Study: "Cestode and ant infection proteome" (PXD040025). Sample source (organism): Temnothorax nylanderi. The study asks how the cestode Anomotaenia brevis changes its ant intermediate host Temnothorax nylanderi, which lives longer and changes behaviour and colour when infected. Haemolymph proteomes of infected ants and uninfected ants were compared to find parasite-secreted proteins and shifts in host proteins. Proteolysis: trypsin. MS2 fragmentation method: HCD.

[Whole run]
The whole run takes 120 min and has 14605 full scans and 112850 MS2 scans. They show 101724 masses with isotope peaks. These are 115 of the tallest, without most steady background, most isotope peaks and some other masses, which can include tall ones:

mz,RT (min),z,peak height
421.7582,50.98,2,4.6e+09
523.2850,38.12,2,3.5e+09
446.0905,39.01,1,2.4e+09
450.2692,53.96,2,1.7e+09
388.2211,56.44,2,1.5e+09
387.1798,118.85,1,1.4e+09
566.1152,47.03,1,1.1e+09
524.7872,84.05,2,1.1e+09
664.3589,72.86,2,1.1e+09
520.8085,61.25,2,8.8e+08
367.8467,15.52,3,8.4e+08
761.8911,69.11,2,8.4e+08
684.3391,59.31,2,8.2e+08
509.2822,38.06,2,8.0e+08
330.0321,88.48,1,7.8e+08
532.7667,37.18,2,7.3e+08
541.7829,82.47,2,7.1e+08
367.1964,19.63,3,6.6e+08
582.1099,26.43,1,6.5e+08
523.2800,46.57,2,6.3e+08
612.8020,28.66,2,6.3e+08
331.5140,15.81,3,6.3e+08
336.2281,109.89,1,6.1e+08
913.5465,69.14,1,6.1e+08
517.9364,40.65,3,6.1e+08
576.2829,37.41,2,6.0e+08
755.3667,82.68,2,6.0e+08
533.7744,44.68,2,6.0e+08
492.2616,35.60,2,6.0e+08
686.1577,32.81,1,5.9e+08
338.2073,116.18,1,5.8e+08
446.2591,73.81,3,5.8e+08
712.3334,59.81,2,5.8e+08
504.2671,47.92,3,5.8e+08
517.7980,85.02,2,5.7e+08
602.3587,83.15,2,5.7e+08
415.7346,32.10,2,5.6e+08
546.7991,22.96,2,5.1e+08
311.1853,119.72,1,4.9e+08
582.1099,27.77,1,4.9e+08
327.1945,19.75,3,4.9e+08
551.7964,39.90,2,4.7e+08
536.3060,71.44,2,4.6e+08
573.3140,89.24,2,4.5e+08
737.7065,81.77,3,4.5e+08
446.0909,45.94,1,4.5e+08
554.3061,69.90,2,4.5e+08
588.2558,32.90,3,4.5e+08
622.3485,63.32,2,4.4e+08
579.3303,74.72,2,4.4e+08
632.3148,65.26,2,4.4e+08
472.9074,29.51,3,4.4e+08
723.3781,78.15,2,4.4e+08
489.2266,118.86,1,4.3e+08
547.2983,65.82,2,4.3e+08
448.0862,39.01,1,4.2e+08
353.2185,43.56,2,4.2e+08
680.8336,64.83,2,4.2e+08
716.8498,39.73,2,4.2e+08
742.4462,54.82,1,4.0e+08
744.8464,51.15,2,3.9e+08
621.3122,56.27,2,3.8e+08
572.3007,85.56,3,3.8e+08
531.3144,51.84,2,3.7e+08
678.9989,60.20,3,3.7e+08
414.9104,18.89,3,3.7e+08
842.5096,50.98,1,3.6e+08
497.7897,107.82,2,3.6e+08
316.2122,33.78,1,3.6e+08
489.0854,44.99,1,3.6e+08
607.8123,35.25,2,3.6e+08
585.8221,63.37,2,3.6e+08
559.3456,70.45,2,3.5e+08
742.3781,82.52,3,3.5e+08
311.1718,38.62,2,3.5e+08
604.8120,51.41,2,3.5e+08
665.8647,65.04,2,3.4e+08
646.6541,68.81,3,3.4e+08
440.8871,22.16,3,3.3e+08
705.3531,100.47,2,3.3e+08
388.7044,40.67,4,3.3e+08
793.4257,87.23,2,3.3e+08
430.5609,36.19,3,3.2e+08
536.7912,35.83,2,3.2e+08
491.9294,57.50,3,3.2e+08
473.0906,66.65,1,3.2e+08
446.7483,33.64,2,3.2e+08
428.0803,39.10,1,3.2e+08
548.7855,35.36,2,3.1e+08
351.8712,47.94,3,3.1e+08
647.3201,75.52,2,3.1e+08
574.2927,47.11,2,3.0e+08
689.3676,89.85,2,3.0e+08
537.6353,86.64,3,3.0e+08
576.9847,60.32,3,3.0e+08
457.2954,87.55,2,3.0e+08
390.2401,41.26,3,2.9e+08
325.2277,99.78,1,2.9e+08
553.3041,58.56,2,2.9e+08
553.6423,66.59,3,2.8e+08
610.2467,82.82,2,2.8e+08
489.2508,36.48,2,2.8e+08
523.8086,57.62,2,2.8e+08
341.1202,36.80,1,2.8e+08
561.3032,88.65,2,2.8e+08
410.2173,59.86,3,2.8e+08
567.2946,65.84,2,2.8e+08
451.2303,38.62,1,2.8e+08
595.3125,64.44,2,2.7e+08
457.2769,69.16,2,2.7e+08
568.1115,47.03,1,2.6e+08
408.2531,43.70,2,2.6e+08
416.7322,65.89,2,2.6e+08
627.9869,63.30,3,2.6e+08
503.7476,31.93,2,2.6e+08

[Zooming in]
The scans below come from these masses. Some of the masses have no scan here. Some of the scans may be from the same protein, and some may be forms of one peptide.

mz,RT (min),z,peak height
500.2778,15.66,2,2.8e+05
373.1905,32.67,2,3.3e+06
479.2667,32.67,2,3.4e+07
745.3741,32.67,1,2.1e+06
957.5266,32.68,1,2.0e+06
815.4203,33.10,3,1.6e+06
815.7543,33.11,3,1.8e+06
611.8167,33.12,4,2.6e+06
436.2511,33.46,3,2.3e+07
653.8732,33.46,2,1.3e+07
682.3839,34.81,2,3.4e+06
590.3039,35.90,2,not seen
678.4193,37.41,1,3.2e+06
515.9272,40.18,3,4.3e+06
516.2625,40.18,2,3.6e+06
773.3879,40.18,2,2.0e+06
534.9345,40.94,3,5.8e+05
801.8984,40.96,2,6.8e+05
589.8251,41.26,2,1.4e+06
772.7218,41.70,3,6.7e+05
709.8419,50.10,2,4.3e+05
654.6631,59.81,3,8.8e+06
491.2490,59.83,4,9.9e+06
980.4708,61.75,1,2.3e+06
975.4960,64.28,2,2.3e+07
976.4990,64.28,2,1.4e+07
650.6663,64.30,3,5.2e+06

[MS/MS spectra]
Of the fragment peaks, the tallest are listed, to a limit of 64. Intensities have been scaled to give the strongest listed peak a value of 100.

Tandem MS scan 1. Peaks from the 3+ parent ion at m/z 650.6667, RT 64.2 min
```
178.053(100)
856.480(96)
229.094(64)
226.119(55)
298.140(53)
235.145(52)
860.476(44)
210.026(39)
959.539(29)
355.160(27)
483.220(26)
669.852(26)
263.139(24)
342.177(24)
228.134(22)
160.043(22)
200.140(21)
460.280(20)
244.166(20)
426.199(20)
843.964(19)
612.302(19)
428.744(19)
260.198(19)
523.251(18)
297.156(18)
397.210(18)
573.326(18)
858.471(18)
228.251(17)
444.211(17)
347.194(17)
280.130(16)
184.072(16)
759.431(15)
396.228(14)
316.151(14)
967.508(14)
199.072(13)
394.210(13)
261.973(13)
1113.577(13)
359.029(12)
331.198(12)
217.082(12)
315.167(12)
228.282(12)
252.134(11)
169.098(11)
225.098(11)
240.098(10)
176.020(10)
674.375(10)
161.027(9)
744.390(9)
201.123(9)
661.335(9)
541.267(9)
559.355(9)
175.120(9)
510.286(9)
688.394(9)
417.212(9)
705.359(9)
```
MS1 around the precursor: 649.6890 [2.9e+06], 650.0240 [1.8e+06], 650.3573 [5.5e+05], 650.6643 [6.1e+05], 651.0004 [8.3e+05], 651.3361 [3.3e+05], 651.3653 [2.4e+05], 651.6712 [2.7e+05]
Fragment annotation:
m/z 347.194: y(3) +AEK
m/z 460.280: y(4) +L
m/z 559.355: y(5) +V
m/z 688.394: y(6) +E
m/z 759.431: y(7) +A
m/z 856.480: y(8) +P
m/z 428.744: y(8)²⁺
m/z 1113.577: y(10) +EQ
m/z 669.852: y(12)²⁺ +PQ
m/z 705.359: y(13)²⁺ +A
m/z 217.082: b(2) +ES
m/z 316.151: b(3) +V
m/z 444.211: b(4) +Q
m/z 541.267: b(5) +P
m/z 612.302: b(6) +A
m/z 967.508: y(9)-NH3
m/z 661.335: y(12)-NH3²⁺
m/z 199.072: b(2)-H2O
m/z 298.140: b(3)-H2O
m/z 426.199: b(4)-H2O
m/z 523.251: b(5)-H2O
m/z 297.156: int QPA
m/z 315.167: int SVQ
m/z 355.160: int PQE
m/z 394.210: int QPAP
m/z 396.228: int VQPA
m/z 397.210: int PAEV
m/z 483.220: int PQEQ
Proposed peptide: ESVQPAPQEQPAEVLAEK (prob. 0.99)

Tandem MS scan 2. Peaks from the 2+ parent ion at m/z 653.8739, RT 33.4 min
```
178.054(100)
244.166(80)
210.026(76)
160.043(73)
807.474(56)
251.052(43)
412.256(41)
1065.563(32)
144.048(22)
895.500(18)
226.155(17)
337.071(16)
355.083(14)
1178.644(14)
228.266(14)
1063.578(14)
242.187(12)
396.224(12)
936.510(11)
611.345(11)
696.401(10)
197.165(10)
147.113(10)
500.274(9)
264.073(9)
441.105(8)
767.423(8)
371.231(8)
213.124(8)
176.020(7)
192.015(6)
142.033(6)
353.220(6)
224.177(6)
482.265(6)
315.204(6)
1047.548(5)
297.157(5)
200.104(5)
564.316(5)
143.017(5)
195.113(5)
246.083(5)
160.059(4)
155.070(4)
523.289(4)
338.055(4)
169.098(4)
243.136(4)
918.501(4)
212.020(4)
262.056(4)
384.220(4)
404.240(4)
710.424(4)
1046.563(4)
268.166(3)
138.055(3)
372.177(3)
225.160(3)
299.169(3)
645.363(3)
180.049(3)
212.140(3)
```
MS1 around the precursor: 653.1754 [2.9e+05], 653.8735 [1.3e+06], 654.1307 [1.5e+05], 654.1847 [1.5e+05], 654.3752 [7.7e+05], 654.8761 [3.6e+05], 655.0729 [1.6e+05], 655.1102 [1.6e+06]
Fragment annotation:
m/z 147.113: y(1) +K
m/z 244.166: y(2) +P
m/z 315.204: y(3) +A
m/z 412.256: y(4) +P
m/z 611.345: y(6) +AQ
m/z 710.424: y(7) +V
m/z 807.474: y(8) +P
m/z 404.240: y(8)²⁺
m/z 936.510: y(9) +E
m/z 1065.563: y(10) +E
m/z 1178.644: y(11) +L
m/z 242.187: b(2) +KL
m/z 371.231: b(3) +E
m/z 500.274: b(4) +E
m/z 696.401: b(6) +PV
m/z 767.423: b(7) +A
m/z 384.220: b(7)²⁺
m/z 895.500: b(8) +Q
m/z 1063.578: b(10) +PA
m/z 226.155: y(2)-H2O
m/z 523.289: y(5)-NH3
m/z 918.501: y(9)-H2O
m/z 1047.548: y(10)-H2O
m/z 224.177: b(2)-H2O
m/z 225.160: b(2)-NH3
m/z 353.220: b(3)-H2O
m/z 482.265: b(4)-H2O
m/z 1046.563: b(10)-NH3
m/z 645.363: precursor-NH3²⁺
m/z 169.098: int PA
m/z 200.104: int AQ
m/z 243.136: int LE
m/z 268.166: int PVA
m/z 297.157: int AQP
m/z 372.177: int LEE
m/z 396.224: int PVAQ
m/z 564.316: int PVAQPA
Proposed peptide: KLEEPVAQPAPK (prob. 0.99)

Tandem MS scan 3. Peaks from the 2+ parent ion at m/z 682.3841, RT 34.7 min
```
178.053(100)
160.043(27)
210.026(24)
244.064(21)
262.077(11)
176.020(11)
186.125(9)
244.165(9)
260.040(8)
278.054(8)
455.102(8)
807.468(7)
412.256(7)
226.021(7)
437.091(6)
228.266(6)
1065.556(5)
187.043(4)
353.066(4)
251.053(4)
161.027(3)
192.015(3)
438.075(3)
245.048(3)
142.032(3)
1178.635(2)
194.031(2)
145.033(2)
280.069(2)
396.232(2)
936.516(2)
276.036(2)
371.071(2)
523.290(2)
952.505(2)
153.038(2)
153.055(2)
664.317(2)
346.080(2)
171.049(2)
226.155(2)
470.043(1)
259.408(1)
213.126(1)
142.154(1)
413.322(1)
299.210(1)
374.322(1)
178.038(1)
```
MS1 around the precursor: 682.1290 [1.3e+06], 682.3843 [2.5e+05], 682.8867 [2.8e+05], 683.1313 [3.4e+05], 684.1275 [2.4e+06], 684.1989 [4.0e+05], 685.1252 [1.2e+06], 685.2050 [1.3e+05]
Fragment annotation:
m/z 244.165: y(2) +PK
m/z 412.256: y(4) +PA
m/z 807.468: y(8)
m/z 936.516: y(9) +E
m/z 1065.556: y(10) +E
m/z 1178.635: y(11) +L
m/z 186.125: b(1) +[+57.0215]-K
m/z 299.210: b(2) +L
m/z 952.505: b(8)
m/z 226.155: y(2)-H2O
m/z 523.290: y(5)-NH3
Proposed peptide: [+57.0215]-KLEEPVAQPAPK (prob. 0.30) or K[+57.0215]LEEPVAQPAPK (prob. 0.10) or another sequence or form (prob. 0.60)
The doubt is over which residue is modified.

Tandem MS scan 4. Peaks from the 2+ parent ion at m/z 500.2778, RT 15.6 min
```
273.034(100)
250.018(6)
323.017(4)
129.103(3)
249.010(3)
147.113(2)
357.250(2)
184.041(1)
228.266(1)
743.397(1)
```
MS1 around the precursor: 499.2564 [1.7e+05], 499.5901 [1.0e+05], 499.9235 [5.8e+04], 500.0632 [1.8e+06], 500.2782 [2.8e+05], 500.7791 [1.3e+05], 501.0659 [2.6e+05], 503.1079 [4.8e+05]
Fragment annotation:
m/z 147.113: y(1) +K
m/z 357.250: y(3) +PL
m/z 743.397: y(6) +EQE
m/z 129.103: y(1)-H2O
Proposed peptide: KQEQEPLK (prob. 0.90)

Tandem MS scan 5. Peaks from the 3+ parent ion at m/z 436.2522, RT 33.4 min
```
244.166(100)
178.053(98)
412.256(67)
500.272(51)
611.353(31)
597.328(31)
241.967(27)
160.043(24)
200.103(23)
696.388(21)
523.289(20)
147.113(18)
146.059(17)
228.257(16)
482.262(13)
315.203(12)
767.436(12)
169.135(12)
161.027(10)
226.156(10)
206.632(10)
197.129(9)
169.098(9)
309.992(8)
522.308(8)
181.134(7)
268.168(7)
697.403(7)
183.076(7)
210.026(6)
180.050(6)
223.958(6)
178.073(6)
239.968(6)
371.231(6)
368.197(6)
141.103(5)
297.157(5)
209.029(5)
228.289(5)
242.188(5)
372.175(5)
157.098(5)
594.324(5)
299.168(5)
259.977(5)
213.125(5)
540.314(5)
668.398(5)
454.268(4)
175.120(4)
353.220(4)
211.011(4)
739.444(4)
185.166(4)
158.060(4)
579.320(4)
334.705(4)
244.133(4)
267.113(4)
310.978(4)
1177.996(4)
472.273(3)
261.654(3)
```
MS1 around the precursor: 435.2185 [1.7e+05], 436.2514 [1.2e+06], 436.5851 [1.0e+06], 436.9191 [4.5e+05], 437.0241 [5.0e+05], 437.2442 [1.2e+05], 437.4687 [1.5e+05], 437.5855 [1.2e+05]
Same neutral mass as scan 2, at another charge and at about the same time. Recurring here: that scan's b(4), b(6), b(7), y(1), y(2), y(3), y(4) and y(6).
Fragment annotation:
m/z 147.113: y(1) +K
m/z 244.166: y(2) +P
m/z 315.203: y(3) +A
m/z 412.256: y(4) +P
m/z 206.632: y(4)²⁺
m/z 540.314: y(5) +Q
m/z 611.353: y(6) +A
m/z 242.188: b(2) +KL
m/z 371.231: b(3) +E
m/z 500.272: b(4) +E
m/z 597.328: b(5) +P
m/z 299.168: b(5)²⁺
m/z 696.388: b(6) +V
m/z 767.436: b(7) +A
m/z 226.156: y(2)-H2O
m/z 523.289: y(5)-NH3
m/z 594.324: y(6)-NH3
m/z 353.220: b(3)-H2O
m/z 482.262: b(4)-H2O
m/z 579.320: b(5)-H2O
m/z 668.398: a(6)
m/z 141.103: int PA-CO
m/z 169.098: int PA
m/z 169.135: int PV-CO
m/z 197.129: int PV
m/z 200.103: int AQ
m/z 268.168: int PVA
m/z 297.157: int AQP
m/z 372.175: int LEE
Proposed peptide: KLEEPVAQPAPK (prob. 0.99)

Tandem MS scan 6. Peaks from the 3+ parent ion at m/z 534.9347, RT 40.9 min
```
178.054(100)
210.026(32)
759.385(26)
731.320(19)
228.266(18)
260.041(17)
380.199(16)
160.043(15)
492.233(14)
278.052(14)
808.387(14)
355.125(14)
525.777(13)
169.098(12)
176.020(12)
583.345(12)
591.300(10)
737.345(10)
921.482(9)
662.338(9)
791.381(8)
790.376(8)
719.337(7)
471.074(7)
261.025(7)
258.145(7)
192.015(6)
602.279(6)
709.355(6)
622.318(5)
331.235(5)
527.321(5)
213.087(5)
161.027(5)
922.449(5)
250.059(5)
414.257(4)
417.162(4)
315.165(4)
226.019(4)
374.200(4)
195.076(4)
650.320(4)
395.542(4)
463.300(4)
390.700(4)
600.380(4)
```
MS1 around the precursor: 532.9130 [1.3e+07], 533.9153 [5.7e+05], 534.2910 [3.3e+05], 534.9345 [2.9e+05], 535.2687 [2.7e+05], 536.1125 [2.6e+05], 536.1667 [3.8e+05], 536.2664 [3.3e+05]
Fragment annotation:
m/z 492.233: y(4)
m/z 591.300: y(5) +V
m/z 662.338: y(6) +A
m/z 759.385: y(7) +P
m/z 380.199: y(7)²⁺
m/z 315.165: b(2) +[+57.0215]-KE
m/z 602.279: b(5) +ESA
m/z 731.320: b(6) +E
m/z 258.145: y(2)-H2O
m/z 417.162: int EESA
Proposed peptide: [+57.0215]-KEESAEIPAVSEEK (prob. 0.60) or KE[+57.0215]ESAEIPAVSEEK (prob. 0.05) or K[+57.0215]EESAEIPAVSEEK (prob. 0.05) or another sequence or form (prob. 0.30)
The doubt is over which residue is modified.

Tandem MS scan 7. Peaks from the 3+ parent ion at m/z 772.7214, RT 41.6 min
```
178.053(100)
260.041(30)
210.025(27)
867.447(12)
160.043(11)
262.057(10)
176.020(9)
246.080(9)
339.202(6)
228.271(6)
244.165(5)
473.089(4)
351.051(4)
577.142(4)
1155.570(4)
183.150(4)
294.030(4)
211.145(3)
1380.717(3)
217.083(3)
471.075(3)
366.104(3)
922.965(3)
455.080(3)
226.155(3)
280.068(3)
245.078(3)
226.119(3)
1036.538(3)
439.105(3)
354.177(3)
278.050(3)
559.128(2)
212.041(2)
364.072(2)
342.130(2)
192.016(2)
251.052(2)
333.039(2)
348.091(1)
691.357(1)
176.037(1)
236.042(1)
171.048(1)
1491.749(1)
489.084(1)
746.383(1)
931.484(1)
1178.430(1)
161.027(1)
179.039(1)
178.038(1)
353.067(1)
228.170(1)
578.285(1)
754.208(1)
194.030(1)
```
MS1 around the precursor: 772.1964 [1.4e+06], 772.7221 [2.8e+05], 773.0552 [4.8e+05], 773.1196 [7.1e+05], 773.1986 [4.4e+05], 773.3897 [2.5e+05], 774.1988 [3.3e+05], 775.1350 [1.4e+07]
Fragment annotation:
m/z 244.165: y(2) +PK
m/z 1155.570: y(11)
m/z 578.285: y(11)²⁺
m/z 1380.717: y(13) +PK
m/z 867.447: y(16)²⁺ +PQQ
m/z 931.484: y(17)²⁺ +Q
m/z 1036.538: y(19)²⁺ +PL
m/z 245.078: b(2) +DE
m/z 342.130: b(3) +P
m/z 226.155: y(2)-H2O
m/z 1491.749: y(14)-NH3
m/z 746.383: y(14)-NH3²⁺
m/z 922.965: y(17)-NH3²⁺
m/z 217.083: a(2)
Proposed peptide: DEPLQPQQPKPASEEAQAQPK (prob. 0.90)

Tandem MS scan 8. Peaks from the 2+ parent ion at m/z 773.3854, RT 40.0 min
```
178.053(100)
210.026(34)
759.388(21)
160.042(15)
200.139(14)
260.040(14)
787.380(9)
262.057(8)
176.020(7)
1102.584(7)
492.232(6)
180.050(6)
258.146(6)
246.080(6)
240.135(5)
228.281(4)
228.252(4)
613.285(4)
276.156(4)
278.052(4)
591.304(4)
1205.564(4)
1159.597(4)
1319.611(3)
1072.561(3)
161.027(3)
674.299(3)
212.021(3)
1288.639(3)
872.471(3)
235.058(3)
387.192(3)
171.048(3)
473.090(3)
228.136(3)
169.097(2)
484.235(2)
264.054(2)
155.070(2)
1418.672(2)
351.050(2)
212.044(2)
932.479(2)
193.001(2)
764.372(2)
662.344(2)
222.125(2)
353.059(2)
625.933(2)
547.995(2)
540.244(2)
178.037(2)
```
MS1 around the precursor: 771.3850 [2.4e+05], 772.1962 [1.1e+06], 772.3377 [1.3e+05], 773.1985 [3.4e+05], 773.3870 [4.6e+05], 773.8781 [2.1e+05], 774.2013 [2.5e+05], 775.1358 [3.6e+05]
Fragment annotation:
m/z 276.156: y(2) +EK
m/z 492.232: y(4) +SE
m/z 591.304: y(5) +V
m/z 662.344: y(6) +A
m/z 759.388: y(7) +P
m/z 872.471: y(8) +I
m/z 1072.561: y(10) +AE
m/z 1159.597: y(11) +S
m/z 1288.639: y(12) +E
m/z 258.146: b(2) +KE
m/z 387.192: b(3) +E
m/z 674.299: b(6) +SAE
m/z 787.380: b(7) +I
m/z 240.135: b(2)-H2O
m/z 764.372: precursor-H2O²⁺
m/z 613.285: int PAVSEE
Proposed peptide: KEESAEIPAVSEEK (prob. 0.99)

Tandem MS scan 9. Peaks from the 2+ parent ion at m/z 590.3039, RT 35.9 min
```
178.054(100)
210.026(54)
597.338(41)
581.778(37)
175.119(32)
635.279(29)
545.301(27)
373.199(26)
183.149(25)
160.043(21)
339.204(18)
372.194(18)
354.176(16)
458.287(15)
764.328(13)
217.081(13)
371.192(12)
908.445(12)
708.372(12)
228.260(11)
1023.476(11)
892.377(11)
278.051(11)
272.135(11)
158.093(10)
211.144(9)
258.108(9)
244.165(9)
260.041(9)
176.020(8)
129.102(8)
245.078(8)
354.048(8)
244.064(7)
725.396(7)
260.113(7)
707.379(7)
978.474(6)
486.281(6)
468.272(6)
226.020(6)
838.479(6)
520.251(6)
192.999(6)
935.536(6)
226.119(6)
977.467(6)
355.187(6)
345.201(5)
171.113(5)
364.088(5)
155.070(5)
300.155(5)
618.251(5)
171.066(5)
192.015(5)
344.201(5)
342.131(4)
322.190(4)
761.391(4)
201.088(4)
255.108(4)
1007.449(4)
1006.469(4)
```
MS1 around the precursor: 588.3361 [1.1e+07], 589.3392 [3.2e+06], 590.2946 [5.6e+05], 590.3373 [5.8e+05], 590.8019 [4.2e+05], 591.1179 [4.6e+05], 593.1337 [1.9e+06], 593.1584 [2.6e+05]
Compared with scan 7, the neutral mass is about 1136.55 Da lighter. Shared peaks include that scan's b(2), b(3) and y(2). Moved by the same mass, divided by the ion's charge: that scan's y(19)²⁺ to 468.272 (y(8)²⁺ here).
Fragment annotation:
m/z 244.165: y(2) +PK
m/z 597.338: y(5) +PQQ
m/z 725.396: y(6) +Q
m/z 838.479: y(7) +L
m/z 935.536: y(8) +P
m/z 468.272: y(8)²⁺
m/z 245.078: b(2) +DE
m/z 342.131: b(3) +P
m/z 129.102: y(1)-H2O
m/z 708.372: y(6)-NH3
m/z 217.081: a(2)
Proposed peptide: DEPLQPQQPK (prob. 0.85) or another sequence or form (prob. 0.15)

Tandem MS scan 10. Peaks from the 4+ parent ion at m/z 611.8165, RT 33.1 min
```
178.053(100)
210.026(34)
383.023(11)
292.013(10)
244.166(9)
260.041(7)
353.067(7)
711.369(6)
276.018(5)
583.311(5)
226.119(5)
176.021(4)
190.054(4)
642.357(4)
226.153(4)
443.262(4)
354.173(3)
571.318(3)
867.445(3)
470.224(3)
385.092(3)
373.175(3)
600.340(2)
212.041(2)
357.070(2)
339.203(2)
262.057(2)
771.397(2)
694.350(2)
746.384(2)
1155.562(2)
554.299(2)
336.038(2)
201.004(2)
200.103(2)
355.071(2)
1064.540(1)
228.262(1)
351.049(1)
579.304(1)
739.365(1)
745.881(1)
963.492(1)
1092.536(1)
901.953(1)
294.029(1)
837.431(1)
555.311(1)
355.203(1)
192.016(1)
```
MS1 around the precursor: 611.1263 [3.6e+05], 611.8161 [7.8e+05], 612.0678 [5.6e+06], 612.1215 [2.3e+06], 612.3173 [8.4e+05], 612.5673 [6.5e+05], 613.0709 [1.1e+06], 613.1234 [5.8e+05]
Against scan 7, the neutral mass is about 128.09 Da heavier. The peaks in common include scan 7's y(2), y(11) and y(16)²⁺. Shifted by that mass: scan 7's b(2) to 373.175 (b(3) here), b(3) to 470.224 (b(4) here).
Fragment annotation:
m/z 244.166: y(2) +PK
m/z 443.262: y(4) +AQ
m/z 571.318: y(5) +Q
m/z 642.357: y(6) +A
m/z 771.397: y(7) +E
m/z 1155.562: y(11)
m/z 867.445: y(16)²⁺
m/z 373.175: b(3) +KDE
m/z 470.224: b(4) +P
m/z 583.311: b(5) +L
m/z 711.369: b(6) +Q
m/z 1064.540: b(9) +PQQ
m/z 837.431: b(15)²⁺
m/z 901.953: b(16)²⁺ +E
m/z 226.153: y(2)-H2O
m/z 355.203: y(3)-NH3
m/z 554.299: y(5)-NH3
m/z 745.881: y(14)-H2O²⁺
m/z 746.384: y(14)-NH3²⁺
m/z 226.119: b(2)-H2O
m/z 1092.536: b(20)-NH3²⁺
m/z 555.311: a(5)
m/z 339.203: int PLQ
Proposed peptide: KDEPLQPQQPKPASEEAQAQPK (prob. 0.99)

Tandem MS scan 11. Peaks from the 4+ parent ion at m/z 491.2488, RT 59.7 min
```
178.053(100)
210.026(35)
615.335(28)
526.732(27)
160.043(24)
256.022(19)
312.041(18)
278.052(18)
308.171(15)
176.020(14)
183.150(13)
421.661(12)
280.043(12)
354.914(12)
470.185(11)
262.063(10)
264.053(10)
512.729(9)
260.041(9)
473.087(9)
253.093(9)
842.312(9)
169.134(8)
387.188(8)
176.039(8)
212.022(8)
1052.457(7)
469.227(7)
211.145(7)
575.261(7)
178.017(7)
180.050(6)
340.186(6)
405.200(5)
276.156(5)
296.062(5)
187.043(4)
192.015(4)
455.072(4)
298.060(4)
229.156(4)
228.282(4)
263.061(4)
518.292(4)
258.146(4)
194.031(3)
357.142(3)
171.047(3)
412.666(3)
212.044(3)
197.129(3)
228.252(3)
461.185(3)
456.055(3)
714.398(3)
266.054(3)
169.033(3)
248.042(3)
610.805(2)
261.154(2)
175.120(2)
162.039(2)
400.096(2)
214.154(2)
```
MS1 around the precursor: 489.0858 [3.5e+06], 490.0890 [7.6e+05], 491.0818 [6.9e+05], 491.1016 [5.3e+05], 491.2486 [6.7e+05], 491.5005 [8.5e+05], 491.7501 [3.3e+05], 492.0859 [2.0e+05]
Fragment annotation:
m/z 276.156: y(2) +EK
m/z 405.200: y(3) +E
m/z 518.292: y(4) +L
m/z 615.335: y(5) +P
m/z 308.171: y(5)²⁺
m/z 714.398: y(6) +V
m/z 253.093: b(2) +DH
m/z 357.142: b(6)²⁺
m/z 842.312: b(7) +E
m/z 421.661: b(7)²⁺
m/z 470.185: b(8)²⁺ +P
m/z 1052.457: b(9) +L
m/z 526.732: b(9)²⁺
m/z 575.261: b(10)²⁺ +P
m/z 258.146: y(2)-H2O
m/z 387.188: y(3)-H2O
m/z 461.185: b(8)-H2O²⁺
m/z 340.186: int EPL
m/z 469.227: int PLEE
Proposed peptide: DHHEGHEPLPVVPLEEK (prob. 0.99)

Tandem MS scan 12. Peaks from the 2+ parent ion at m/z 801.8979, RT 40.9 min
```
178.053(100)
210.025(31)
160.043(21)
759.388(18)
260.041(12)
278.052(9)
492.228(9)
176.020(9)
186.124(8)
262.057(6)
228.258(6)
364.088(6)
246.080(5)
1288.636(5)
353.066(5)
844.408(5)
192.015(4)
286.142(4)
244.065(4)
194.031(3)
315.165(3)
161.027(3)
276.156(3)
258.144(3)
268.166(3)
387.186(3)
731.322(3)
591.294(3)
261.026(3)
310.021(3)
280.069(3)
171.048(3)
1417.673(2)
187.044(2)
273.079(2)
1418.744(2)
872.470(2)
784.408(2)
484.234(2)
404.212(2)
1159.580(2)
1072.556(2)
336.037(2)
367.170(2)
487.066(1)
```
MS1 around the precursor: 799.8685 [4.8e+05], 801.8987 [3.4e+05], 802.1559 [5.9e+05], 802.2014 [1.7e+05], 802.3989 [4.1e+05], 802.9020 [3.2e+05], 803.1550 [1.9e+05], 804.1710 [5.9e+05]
Compared with scan 8, the neutral mass is about 57.03 Da heavier. Shared peaks include that scan's y(2), y(4), y(5), y(7), y(8), y(10), y(11) and y(12). Moved by the same mass: scan 8's b(2) to 315.165, b(6) to 731.322, b(7) to 844.408.
Fragment annotation:
m/z 276.156: y(2) +EK
m/z 492.228: y(4) +SE
m/z 591.294: y(5) +V
m/z 759.388: y(7) +PA
m/z 872.470: y(8) +I
m/z 1072.556: y(10) +AE
m/z 1159.580: y(11) +S
m/z 1288.636: y(12) +E
m/z 1417.673: y(13) +E
m/z 186.124: b(1) +[+57.0215]-K
m/z 315.165: b(2) +E
m/z 731.322: b(6)
m/z 844.408: b(7) +I
m/z 258.144: y(2)-H2O
m/z 387.186: y(3)-H2O
m/z 268.166: int PAV
Proposed peptide: [+57.0215]-KEESAEIPAVSEEK (prob. 0.75) or K[+57.0215]EESAEIPAVSEEK (prob. 0.10)
The doubt is over which residue is modified.

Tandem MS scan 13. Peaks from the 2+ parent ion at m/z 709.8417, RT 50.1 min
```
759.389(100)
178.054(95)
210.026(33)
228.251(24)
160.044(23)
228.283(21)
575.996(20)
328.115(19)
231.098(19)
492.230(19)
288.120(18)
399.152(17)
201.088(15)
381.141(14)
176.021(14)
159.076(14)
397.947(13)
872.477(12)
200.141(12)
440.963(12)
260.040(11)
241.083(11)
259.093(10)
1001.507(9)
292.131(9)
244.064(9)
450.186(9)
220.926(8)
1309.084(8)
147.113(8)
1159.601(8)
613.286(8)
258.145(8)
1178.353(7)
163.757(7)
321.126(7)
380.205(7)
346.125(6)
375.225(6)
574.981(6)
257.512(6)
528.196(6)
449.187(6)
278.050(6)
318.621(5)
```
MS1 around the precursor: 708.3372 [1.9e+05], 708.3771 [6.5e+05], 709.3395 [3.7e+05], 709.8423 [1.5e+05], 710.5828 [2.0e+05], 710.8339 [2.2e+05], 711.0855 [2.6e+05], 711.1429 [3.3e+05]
Fragment annotation:
m/z 147.113: y(1) +K
m/z 492.230: y(4) +SEE
m/z 759.389: y(7) +PAV
m/z 872.477: y(8) +I
m/z 259.093: b(2) +EE
m/z 346.125: b(3) +S
m/z 258.145: y(2)-H2O
m/z 241.083: b(2)-H2O
m/z 328.115: b(3)-H2O
m/z 399.152: b(4)-H2O
m/z 528.196: b(5)-H2O
m/z 231.098: a(2)
m/z 288.120: int ESA
m/z 613.286: int PAVSEE
Proposed peptide: EESAEIPAVSEEK via the M+1 peak (prob. 0.99)

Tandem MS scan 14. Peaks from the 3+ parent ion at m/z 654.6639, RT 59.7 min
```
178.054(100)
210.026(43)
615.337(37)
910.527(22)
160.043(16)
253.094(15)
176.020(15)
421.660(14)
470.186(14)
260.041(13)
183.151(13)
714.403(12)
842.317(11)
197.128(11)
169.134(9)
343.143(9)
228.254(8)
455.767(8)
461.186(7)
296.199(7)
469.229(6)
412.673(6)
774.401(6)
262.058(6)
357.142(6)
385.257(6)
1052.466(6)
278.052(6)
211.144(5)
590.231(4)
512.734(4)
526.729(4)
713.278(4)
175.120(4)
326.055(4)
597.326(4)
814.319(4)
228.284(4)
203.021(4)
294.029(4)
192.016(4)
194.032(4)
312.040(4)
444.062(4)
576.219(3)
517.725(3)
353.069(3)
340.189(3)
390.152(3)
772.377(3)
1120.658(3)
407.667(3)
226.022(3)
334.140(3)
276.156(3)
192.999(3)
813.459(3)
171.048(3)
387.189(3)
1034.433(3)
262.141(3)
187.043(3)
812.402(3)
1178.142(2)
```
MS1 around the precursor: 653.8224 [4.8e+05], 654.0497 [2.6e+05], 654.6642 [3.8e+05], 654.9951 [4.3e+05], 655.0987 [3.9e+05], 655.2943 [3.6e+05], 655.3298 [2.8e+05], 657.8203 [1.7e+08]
The same neutral mass as scan 11, at another charge and at about the same time. The peaks in common include that scan's b(7), b(7)²⁺, b(8)²⁺, b(9), b(9)²⁺, y(2), y(5) and y(6).
Fragment annotation:
m/z 276.156: y(2) +EK
m/z 615.337: y(5) +PLE
m/z 714.403: y(6) +V
m/z 813.459: y(7) +V
m/z 910.527: y(8) +P
m/z 455.767: y(8)²⁺
m/z 1120.658: y(10) +PL
m/z 253.094: b(2) +DH
m/z 390.152: b(3) +H
m/z 576.219: b(5) +EG
m/z 713.278: b(6) +H
m/z 357.142: b(6)²⁺
m/z 842.317: b(7) +E
m/z 421.660: b(7)²⁺
m/z 470.186: b(8)²⁺ +P
m/z 1052.466: b(9) +L
m/z 526.729: b(9)²⁺
m/z 387.189: y(3)-H2O
m/z 597.326: y(5)-H2O
m/z 461.186: b(8)-H2O²⁺
m/z 1034.433: b(9)-H2O
m/z 517.725: b(9)-H2O²⁺
m/z 814.319: a(7)
m/z 296.199: int PVV
m/z 340.189: int EPL
m/z 469.229: int PLEE
Proposed peptide: DHHEGHEPLPVVPLEEK (prob. 0.99)

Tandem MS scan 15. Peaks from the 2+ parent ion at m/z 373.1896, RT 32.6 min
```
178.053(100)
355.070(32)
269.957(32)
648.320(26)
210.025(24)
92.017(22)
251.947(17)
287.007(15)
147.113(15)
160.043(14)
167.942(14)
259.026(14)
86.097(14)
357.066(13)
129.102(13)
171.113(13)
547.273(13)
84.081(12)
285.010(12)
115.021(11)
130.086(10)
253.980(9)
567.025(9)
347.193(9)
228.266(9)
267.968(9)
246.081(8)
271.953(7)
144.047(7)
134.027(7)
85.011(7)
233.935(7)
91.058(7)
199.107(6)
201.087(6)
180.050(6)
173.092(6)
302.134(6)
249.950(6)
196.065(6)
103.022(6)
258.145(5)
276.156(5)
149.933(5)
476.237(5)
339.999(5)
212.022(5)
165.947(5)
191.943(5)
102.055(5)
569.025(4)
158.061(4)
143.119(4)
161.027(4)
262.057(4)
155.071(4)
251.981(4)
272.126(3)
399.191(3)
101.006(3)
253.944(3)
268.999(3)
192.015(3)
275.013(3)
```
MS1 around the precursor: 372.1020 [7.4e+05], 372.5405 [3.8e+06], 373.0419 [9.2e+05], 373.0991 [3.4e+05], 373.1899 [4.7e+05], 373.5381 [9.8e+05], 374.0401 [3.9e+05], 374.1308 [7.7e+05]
Fragment annotation:
m/z 147.113: y(1) +K
m/z 276.156: y(2) +E
m/z 347.193: y(3) +A
m/z 476.237: y(4) +E
m/z 547.273: y(5) +A
m/z 648.320: y(6) +T
m/z 199.107: b(2) +PT
m/z 399.191: b(4) +AE
m/z 129.102: y(1)-H2O
m/z 130.086: y(1)-NH3
m/z 258.145: y(2)-H2O
m/z 171.113: a(2)
m/z 84.081: imm(K-NH3)
m/z 102.055: imm(E)
Proposed peptide: PTAEAEK (prob. 0.99)

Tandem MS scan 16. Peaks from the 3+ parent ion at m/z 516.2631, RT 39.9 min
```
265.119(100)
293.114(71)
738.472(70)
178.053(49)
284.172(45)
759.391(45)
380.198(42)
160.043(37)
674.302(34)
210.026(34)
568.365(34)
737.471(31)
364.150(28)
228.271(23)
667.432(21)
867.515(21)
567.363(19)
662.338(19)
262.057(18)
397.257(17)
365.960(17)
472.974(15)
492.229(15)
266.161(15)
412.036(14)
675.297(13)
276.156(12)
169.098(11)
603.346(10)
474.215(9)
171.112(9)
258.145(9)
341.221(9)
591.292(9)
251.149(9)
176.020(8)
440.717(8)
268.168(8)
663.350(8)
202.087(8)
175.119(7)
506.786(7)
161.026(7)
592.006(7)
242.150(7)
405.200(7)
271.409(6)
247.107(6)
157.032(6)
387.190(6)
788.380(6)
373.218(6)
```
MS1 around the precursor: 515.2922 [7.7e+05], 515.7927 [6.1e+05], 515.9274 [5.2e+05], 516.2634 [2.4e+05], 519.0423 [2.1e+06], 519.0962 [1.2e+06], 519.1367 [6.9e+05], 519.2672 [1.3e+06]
Fragment annotation:
m/z 276.156: y(2) +EK
m/z 405.200: y(3) +E
m/z 492.229: y(4) +S
m/z 662.338: y(6) +AV
m/z 759.391: y(7) +P
m/z 380.198: y(7)²⁺
m/z 258.145: b(2) +KE
m/z 387.190: b(3) +E
m/z 474.215: b(4) +S
m/z 674.302: b(6) +AE
Proposed peptide: KEESAEIPAVSEEK via the M+1 peak (prob. 0.99)

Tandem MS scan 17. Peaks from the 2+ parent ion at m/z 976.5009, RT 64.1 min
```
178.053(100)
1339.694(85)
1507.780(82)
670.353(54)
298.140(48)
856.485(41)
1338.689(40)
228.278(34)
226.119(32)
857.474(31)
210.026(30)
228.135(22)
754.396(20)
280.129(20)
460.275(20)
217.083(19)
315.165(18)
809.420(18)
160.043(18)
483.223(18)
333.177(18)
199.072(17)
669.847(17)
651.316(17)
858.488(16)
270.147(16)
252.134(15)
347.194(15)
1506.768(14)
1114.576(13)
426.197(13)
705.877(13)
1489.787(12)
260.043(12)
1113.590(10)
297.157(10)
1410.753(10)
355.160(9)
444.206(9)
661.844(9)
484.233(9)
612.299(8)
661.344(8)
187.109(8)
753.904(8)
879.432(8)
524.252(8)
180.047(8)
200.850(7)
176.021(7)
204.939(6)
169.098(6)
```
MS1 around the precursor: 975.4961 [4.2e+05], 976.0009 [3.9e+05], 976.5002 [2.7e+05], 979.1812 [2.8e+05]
Fragment annotation:
m/z 347.194: y(3) +AEK
m/z 460.275: y(4) +L
m/z 856.485: y(8)
m/z 1113.590: y(10) +EQ
m/z 1338.689: y(12) +PQ
m/z 669.847: y(12)²⁺
m/z 1506.768: y(14) +PA
m/z 753.904: y(14)²⁺
m/z 217.083: b(2) +ES
m/z 444.206: b(4) +VQ
m/z 612.299: b(6) +PA
m/z 661.344: y(12)-NH3²⁺
m/z 809.420: y(15)-NH3²⁺
m/z 199.072: b(2)-H2O
m/z 298.140: b(3)-H2O
m/z 426.197: b(4)-H2O
m/z 297.157: int QPA
m/z 315.165: int SVQ
m/z 355.160: int PQE
m/z 483.223: int PQEQ
m/z 661.844: y(12)-NH3²⁺+i
m/z 670.353: y(12)²⁺+i
m/z 1339.694: y(12)+i
m/z 1507.780: y(14)+i
Proposed peptide: ESVQPAPQEQPAEVLAEK via the M+2 peak (prob. 0.90)

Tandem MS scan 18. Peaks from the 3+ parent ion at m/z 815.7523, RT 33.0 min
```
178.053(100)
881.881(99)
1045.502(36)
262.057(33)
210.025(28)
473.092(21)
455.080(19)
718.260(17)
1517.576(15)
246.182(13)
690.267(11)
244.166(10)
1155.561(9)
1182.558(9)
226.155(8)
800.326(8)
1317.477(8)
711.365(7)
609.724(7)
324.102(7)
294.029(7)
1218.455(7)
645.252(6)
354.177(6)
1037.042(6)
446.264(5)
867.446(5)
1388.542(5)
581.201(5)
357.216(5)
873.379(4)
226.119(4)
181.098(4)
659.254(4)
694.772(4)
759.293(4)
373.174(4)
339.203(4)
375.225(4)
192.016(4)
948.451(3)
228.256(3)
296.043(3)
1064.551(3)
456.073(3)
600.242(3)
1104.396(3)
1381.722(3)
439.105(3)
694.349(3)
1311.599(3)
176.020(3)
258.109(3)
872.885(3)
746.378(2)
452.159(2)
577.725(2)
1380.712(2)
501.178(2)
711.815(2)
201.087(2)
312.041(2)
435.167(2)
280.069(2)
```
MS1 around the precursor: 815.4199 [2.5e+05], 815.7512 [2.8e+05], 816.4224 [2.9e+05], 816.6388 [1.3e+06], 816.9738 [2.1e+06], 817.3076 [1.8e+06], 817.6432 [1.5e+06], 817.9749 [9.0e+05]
Fragment annotation:
m/z 244.166: y(2) +PK
m/z 1155.561: y(11)
m/z 1380.712: y(13) +PK
m/z 867.446: y(16)²⁺ +PQQ
m/z 373.174: b(3) +KDE
m/z 711.365: b(6) +PLQ
m/z 1064.551: b(9) +PQQ
m/z 226.155: y(2)-H2O
m/z 746.378: y(14)-NH3²⁺
m/z 226.119: b(2)-H2O
m/z 694.349: b(6)-NH3
m/z 1381.722: y(13)+i
Proposed peptide: KDEPLQPQQPKPASEEAQAQPK via the M+1 peak (prob. 0.60) or another sequence or form (prob. 0.40)

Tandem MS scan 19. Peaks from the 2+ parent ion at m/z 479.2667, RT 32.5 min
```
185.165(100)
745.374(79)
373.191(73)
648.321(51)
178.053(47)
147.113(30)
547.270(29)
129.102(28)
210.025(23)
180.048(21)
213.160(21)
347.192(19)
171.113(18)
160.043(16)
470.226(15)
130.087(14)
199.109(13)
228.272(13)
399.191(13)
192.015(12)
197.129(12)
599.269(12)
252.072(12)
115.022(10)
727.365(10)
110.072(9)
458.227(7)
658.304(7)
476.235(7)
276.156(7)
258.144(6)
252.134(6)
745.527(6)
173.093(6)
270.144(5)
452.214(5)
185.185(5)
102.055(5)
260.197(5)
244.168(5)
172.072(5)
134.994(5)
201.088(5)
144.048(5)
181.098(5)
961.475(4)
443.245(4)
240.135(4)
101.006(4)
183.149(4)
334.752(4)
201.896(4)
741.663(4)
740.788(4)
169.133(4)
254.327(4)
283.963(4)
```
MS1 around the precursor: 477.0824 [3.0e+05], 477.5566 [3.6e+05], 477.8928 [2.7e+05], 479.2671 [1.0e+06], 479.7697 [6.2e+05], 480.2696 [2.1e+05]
Compared with scan 15, this peptide measures about 212.15 Da heavier. The two peak together, so the shorter may have broken off the longer in the ion source. Shared peaks include that scan's y(1), y(2), y(3), y(4), y(5) and y(6).
Fragment annotation:
m/z 147.113: y(1) +K
m/z 276.156: y(2) +E
m/z 347.192: y(3) +A
m/z 476.235: y(4) +E
m/z 547.270: y(5) +A
m/z 648.321: y(6) +T
m/z 745.374: y(7) +P
m/z 373.191: y(7)²⁺
m/z 213.160: b(2) +VL
m/z 129.102: y(1)-H2O
m/z 130.087: y(1)-NH3
m/z 258.144: y(2)-H2O
m/z 458.227: y(4)-H2O
m/z 727.365: y(7)-H2O
m/z 185.165: a(2)
m/z 171.113: int PT-CO
m/z 173.093: int TA
m/z 181.098: int PT-H2O
m/z 199.109: int PT
m/z 201.088: int AE
m/z 252.134: int PTA-H2O
m/z 270.144: int PTA
m/z 399.191: int PTAE
m/z 470.226: int PTAEA
m/z 599.269: int PTAEAE
m/z 102.055: imm(E)
Proposed peptide: VLPTAEAEK (prob. 0.99)

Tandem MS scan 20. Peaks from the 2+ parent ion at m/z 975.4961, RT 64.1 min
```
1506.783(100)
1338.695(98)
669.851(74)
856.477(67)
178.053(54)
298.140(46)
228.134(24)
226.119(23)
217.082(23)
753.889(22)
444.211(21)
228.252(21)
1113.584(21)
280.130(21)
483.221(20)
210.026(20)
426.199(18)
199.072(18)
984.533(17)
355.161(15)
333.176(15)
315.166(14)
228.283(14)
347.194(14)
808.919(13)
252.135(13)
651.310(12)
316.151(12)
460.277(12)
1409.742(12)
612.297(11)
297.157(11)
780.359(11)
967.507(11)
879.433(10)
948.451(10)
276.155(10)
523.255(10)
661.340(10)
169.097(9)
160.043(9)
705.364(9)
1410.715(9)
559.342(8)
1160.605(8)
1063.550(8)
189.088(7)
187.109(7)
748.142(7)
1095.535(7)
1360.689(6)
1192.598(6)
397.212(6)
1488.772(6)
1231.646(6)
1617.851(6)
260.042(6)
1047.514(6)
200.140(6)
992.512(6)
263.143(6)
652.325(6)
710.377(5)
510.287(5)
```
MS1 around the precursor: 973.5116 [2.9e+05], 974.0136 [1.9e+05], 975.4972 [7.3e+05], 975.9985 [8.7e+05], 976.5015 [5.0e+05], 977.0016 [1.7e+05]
Same neutral mass as scan 1, at another charge and at about the same time. Recurring here: that scan's b(6), y(3), y(4), y(5), y(8), y(10), y(12)²⁺ and y(13)²⁺.
Fragment annotation:
m/z 276.155: y(2) +EK
m/z 347.194: y(3) +A
m/z 460.277: y(4) +L
m/z 559.342: y(5) +V
m/z 856.477: y(8) +PAE
m/z 984.533: y(9) +Q
m/z 1113.584: y(10) +E
m/z 1338.695: y(12) +PQ
m/z 669.851: y(12)²⁺
m/z 1409.742: y(13) +A
m/z 705.364: y(13)²⁺
m/z 1506.783: y(14) +P
m/z 753.889: y(14)²⁺
m/z 217.082: b(2) +ES
m/z 316.151: b(3) +V
m/z 444.211: b(4) +Q
m/z 612.297: b(6) +PA
m/z 967.507: y(9)-NH3
m/z 661.340: y(12)-NH3²⁺
m/z 1488.772: y(14)-H2O
m/z 808.919: y(15)-H2O²⁺
m/z 199.072: b(2)-H2O
m/z 298.140: b(3)-H2O
m/z 426.199: b(4)-H2O
m/z 523.255: b(5)-H2O
m/z 948.451: b(9)-H2O
m/z 189.088: a(2)
m/z 169.097: int PA
m/z 187.109: int SV
m/z 200.140: int VQ-CO
m/z 226.119: int QP
m/z 228.134: int VQ
m/z 297.157: int QPA
m/z 315.166: int SVQ
m/z 355.161: int PQE
m/z 397.212: int PAEV
m/z 483.221: int PQEQ
m/z 651.310: int PAPQEQ
Proposed peptide: ESVQPAPQEQPAEVLAEK (prob. 0.99)

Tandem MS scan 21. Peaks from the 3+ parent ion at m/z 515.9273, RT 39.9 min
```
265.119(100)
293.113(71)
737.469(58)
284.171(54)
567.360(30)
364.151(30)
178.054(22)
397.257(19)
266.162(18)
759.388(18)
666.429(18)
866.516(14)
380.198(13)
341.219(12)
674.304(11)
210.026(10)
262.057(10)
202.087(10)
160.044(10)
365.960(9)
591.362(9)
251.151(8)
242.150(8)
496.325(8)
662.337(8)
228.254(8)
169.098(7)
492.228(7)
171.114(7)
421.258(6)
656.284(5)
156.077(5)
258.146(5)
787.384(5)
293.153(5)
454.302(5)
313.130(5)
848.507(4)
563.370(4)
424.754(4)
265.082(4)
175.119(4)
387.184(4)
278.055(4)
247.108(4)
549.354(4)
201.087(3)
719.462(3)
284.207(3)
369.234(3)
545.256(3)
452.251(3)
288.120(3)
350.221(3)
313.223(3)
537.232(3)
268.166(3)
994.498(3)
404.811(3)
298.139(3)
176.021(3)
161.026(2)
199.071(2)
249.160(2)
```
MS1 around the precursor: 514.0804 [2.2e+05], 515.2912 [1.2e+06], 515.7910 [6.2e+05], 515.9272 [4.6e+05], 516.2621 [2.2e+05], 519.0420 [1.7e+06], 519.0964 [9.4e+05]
Same neutral mass as scan 8, at another charge and at about the same time. Shared peaks include scan 8's b(2), b(3), b(6), b(7), y(4), y(6) and y(7).
Fragment annotation:
m/z 492.228: y(4)
m/z 662.337: y(6) +AV
m/z 759.388: y(7) +P
m/z 380.198: y(7)²⁺
m/z 258.146: b(2) +KE
m/z 387.184: b(3) +E
m/z 545.256: b(5) +SA
m/z 674.304: b(6) +E
m/z 787.384: b(7) +I
m/z 656.284: b(6)-H2O
Proposed peptide: KEESAEIPAVSEEK (prob. 0.90)
Probably mixed in: YEAVAVIHK/2 at m/z 515.29, with y(2) 284.171, b(2) 293.113, b(3) 364.151, y(3) 397.257, y(4) 496.325, y(5) 567.360, y(6) 666.429, y(7) 737.469, y(8) 866.516

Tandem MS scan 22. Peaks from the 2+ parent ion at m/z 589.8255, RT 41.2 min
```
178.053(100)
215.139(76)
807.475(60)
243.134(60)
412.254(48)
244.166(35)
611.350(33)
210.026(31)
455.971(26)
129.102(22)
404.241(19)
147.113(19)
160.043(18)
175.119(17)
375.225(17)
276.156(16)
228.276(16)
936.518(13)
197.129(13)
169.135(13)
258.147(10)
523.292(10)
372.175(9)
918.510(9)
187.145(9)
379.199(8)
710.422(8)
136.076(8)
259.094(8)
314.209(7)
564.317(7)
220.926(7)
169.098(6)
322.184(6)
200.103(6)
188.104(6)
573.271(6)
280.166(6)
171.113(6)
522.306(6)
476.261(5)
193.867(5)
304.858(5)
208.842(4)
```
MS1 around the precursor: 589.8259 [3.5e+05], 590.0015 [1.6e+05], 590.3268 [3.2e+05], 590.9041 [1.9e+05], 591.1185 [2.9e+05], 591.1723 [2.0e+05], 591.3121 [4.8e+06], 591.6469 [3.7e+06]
Compared with scan 2, the neutral mass is about 128.10 Da lighter. The peaks in common include that scan's y(1), y(2), y(4), y(6), y(7), y(8), y(8)²⁺ and y(9). Moved by the same mass: scan 2's b(3) to 243.134 (b(2) here), b(4) to 372.175 (b(3) here).
Fragment annotation:
m/z 147.113: y(1) +K
m/z 244.166: y(2) +P
m/z 412.254: y(4) +PA
m/z 611.350: y(6) +AQ
m/z 710.422: y(7) +V
m/z 807.475: y(8) +P
m/z 404.241: y(8)²⁺
m/z 936.518: y(9) +E
m/z 243.134: b(2) +LE
m/z 372.175: b(3) +E
m/z 129.102: y(1)-H2O
m/z 523.292: y(5)-NH3
m/z 918.510: y(9)-H2O
m/z 215.139: a(2)
m/z 169.098: int PA
m/z 169.135: int PV-CO
m/z 171.113: int VA
m/z 197.129: int PV
m/z 200.103: int AQ
m/z 259.094: int EE
m/z 564.317: int PVAQPA
Proposed peptide: LEEPVAQPAPK (prob. 0.99)

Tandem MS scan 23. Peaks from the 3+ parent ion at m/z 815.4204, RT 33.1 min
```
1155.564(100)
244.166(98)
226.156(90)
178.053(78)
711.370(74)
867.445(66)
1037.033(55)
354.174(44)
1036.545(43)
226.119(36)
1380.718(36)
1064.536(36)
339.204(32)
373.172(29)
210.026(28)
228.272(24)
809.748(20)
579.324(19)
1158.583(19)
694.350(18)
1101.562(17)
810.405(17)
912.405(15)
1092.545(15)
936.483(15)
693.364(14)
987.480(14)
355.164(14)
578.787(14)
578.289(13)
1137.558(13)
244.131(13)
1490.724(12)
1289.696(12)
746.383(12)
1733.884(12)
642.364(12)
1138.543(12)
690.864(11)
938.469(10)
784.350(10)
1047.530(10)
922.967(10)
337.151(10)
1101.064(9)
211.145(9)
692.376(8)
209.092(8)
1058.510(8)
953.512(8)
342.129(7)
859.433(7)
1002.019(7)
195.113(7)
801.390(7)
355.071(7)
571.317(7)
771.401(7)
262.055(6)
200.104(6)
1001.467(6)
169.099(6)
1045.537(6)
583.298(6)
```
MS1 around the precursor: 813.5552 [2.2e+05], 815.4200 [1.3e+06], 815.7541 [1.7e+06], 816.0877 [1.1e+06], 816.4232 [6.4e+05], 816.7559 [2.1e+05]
Same neutral mass as scan 10, at another charge and at about the same time. Shared peaks include scan 10's b(6), b(9), y(2), y(5), y(6), y(7), y(11) and y(16)²⁺.
Fragment annotation:
m/z 244.166: y(2) +PK
m/z 571.317: y(5) +QAQ
m/z 642.364: y(6) +A
m/z 771.401: y(7) +E
m/z 987.480: y(9) +SE
m/z 1058.510: y(10) +A
m/z 1155.564: y(11) +P
m/z 578.289: y(11)²⁺
m/z 1380.718: y(13) +PK
m/z 690.864: y(13)²⁺
m/z 1733.884: y(16) +PQQ
m/z 867.445: y(16)²⁺
m/z 1036.545: y(19)²⁺ +PLQ
m/z 1158.583: y(21)²⁺ +DE
m/z 244.131: b(2) +KD
m/z 373.172: b(3) +E
m/z 711.370: b(6) +PLQ
m/z 936.483: b(8) +PQ
m/z 1064.536: b(9) +Q
m/z 1289.696: b(11) +PK
m/z 1037.033: b(19)²⁺
m/z 1101.064: b(20)²⁺ +Q
m/z 226.156: y(2)-H2O
m/z 1137.558: y(11)-H2O
m/z 1138.543: y(11)-NH3
m/z 746.383: y(14)-NH3²⁺
m/z 810.405: y(15)-NH3²⁺
m/z 922.967: y(17)-NH3²⁺
m/z 226.119: b(2)-H2O
m/z 355.164: b(3)-H2O
m/z 693.364: b(6)-H2O
m/z 694.350: b(6)-NH3
m/z 1047.530: b(9)-NH3
m/z 1092.545: b(20)-NH3²⁺
m/z 809.748: precursor-NH3³⁺
m/z 169.099: int PA
m/z 200.104: int AQ
m/z 211.145: int PL
m/z 339.204: int PLQ
m/z 342.129: int DEP
m/z 579.324: int PQQPK
m/z 692.376: int PLQPQQ
m/z 578.787: y(11)²⁺+i
m/z 1101.562: b(20)²⁺+i
Proposed peptide: KDEPLQPQQPKPASEEAQAQPK (prob. 0.99)

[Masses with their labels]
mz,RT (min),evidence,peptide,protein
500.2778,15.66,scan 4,KQEQEPLK,Probable serine/threonine-protein kinase kinX (A0A6J1QDG5)
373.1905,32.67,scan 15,PTAEAEK,Probable serine/threonine-protein kinase kinX (A0A6J1QDG5)
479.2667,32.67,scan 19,VLPTAEAEK,Probable serine/threonine-protein kinase kinX (A0A6J1QDG5)
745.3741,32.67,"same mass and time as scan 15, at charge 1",PTAEAEK,Probable serine/threonine-protein kinase kinX (A0A6J1QDG5)
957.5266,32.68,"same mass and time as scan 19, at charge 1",VLPTAEAEK,Probable serine/threonine-protein kinase kinX (A0A6J1QDG5)
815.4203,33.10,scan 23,KDEPLQPQQPKPASEEAQAQPK,Probable serine/threonine-protein kinase kinX (A0A6J1QDG5)
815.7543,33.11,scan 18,KDEPLQPQQPKPASEEAQAQPK via the M+1 peak (uncertain),"Probable serine/threonine-protein kinase kinX (A0A6J1QDG5), if the peptide is right"
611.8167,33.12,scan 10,KDEPLQPQQPKPASEEAQAQPK,Probable serine/threonine-protein kinase kinX (A0A6J1QDG5)
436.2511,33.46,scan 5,KLEEPVAQPAPK,Probable serine/threonine-protein kinase kinX (A0A6J1QDG5)
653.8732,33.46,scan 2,KLEEPVAQPAPK,Probable serine/threonine-protein kinase kinX (A0A6J1QDG5)
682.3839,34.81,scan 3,[+57.0215]-KLEEPVAQPAPK (only a guess),"Probable serine/threonine-protein kinase kinX (A0A6J1QDG5), if the peptide is right"
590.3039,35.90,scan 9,DEPLQPQQPK,Probable serine/threonine-protein kinase kinX (A0A6J1QDG5)
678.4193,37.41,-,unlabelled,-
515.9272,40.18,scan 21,KEESAEIPAVSEEK,Probable serine/threonine-protein kinase kinX (A0A6J1QDG5)
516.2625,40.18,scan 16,KEESAEIPAVSEEK via the M+1 peak,Probable serine/threonine-protein kinase kinX (A0A6J1QDG5)
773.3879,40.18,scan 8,KEESAEIPAVSEEK,Probable serine/threonine-protein kinase kinX (A0A6J1QDG5)
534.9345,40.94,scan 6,[+57.0215]-KEESAEIPAVSEEK (uncertain),"Probable serine/threonine-protein kinase kinX (A0A6J1QDG5), if the peptide is right"
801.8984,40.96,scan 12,[+57.0215]-KEESAEIPAVSEEK (site uncertain),Probable serine/threonine-protein kinase kinX (A0A6J1QDG5)
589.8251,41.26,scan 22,LEEPVAQPAPK,Probable serine/threonine-protein kinase kinX (A0A6J1QDG5)
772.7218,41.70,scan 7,DEPLQPQQPKPASEEAQAQPK,Probable serine/threonine-protein kinase kinX (A0A6J1QDG5)
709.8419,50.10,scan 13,EESAEIPAVSEEK via the M+1 peak,Probable serine/threonine-protein kinase kinX (A0A6J1QDG5)
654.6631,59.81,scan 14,DHHEGHEPLPVVPLEEK,Probable serine/threonine-protein kinase kinX (A0A6J1QDG5)
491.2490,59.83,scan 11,DHHEGHEPLPVVPLEEK,Probable serine/threonine-protein kinase kinX (A0A6J1QDG5)
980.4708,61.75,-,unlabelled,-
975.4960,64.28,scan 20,ESVQPAPQEQPAEVLAEK,Probable serine/threonine-protein kinase kinX (A0A6J1QDG5)
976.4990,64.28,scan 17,ESVQPAPQEQPAEVLAEK via the M+2 peak,Probable serine/threonine-protein kinase kinX (A0A6J1QDG5)
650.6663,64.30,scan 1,ESVQPAPQEQPAEVLAEK,Probable serine/threonine-protein kinase kinX (A0A6J1QDG5)

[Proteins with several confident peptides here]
- Scans 1, 2, 4, 5, 7, 8, 9, 10, 11, 12, 13, 14, 15, 16, 17, 19, 20, 21, 22 and 23: 12 peptides of Probable serine/threonine-protein kinase kinX (LOC112459079, A0A6J1QDG5, Temnothorax curvispinosus). These scans cover residues 25-41, 103-124, 138-154, 162-179 and 225-250 of its 514 residues. Scans 3, 6 and 18 may belong here too.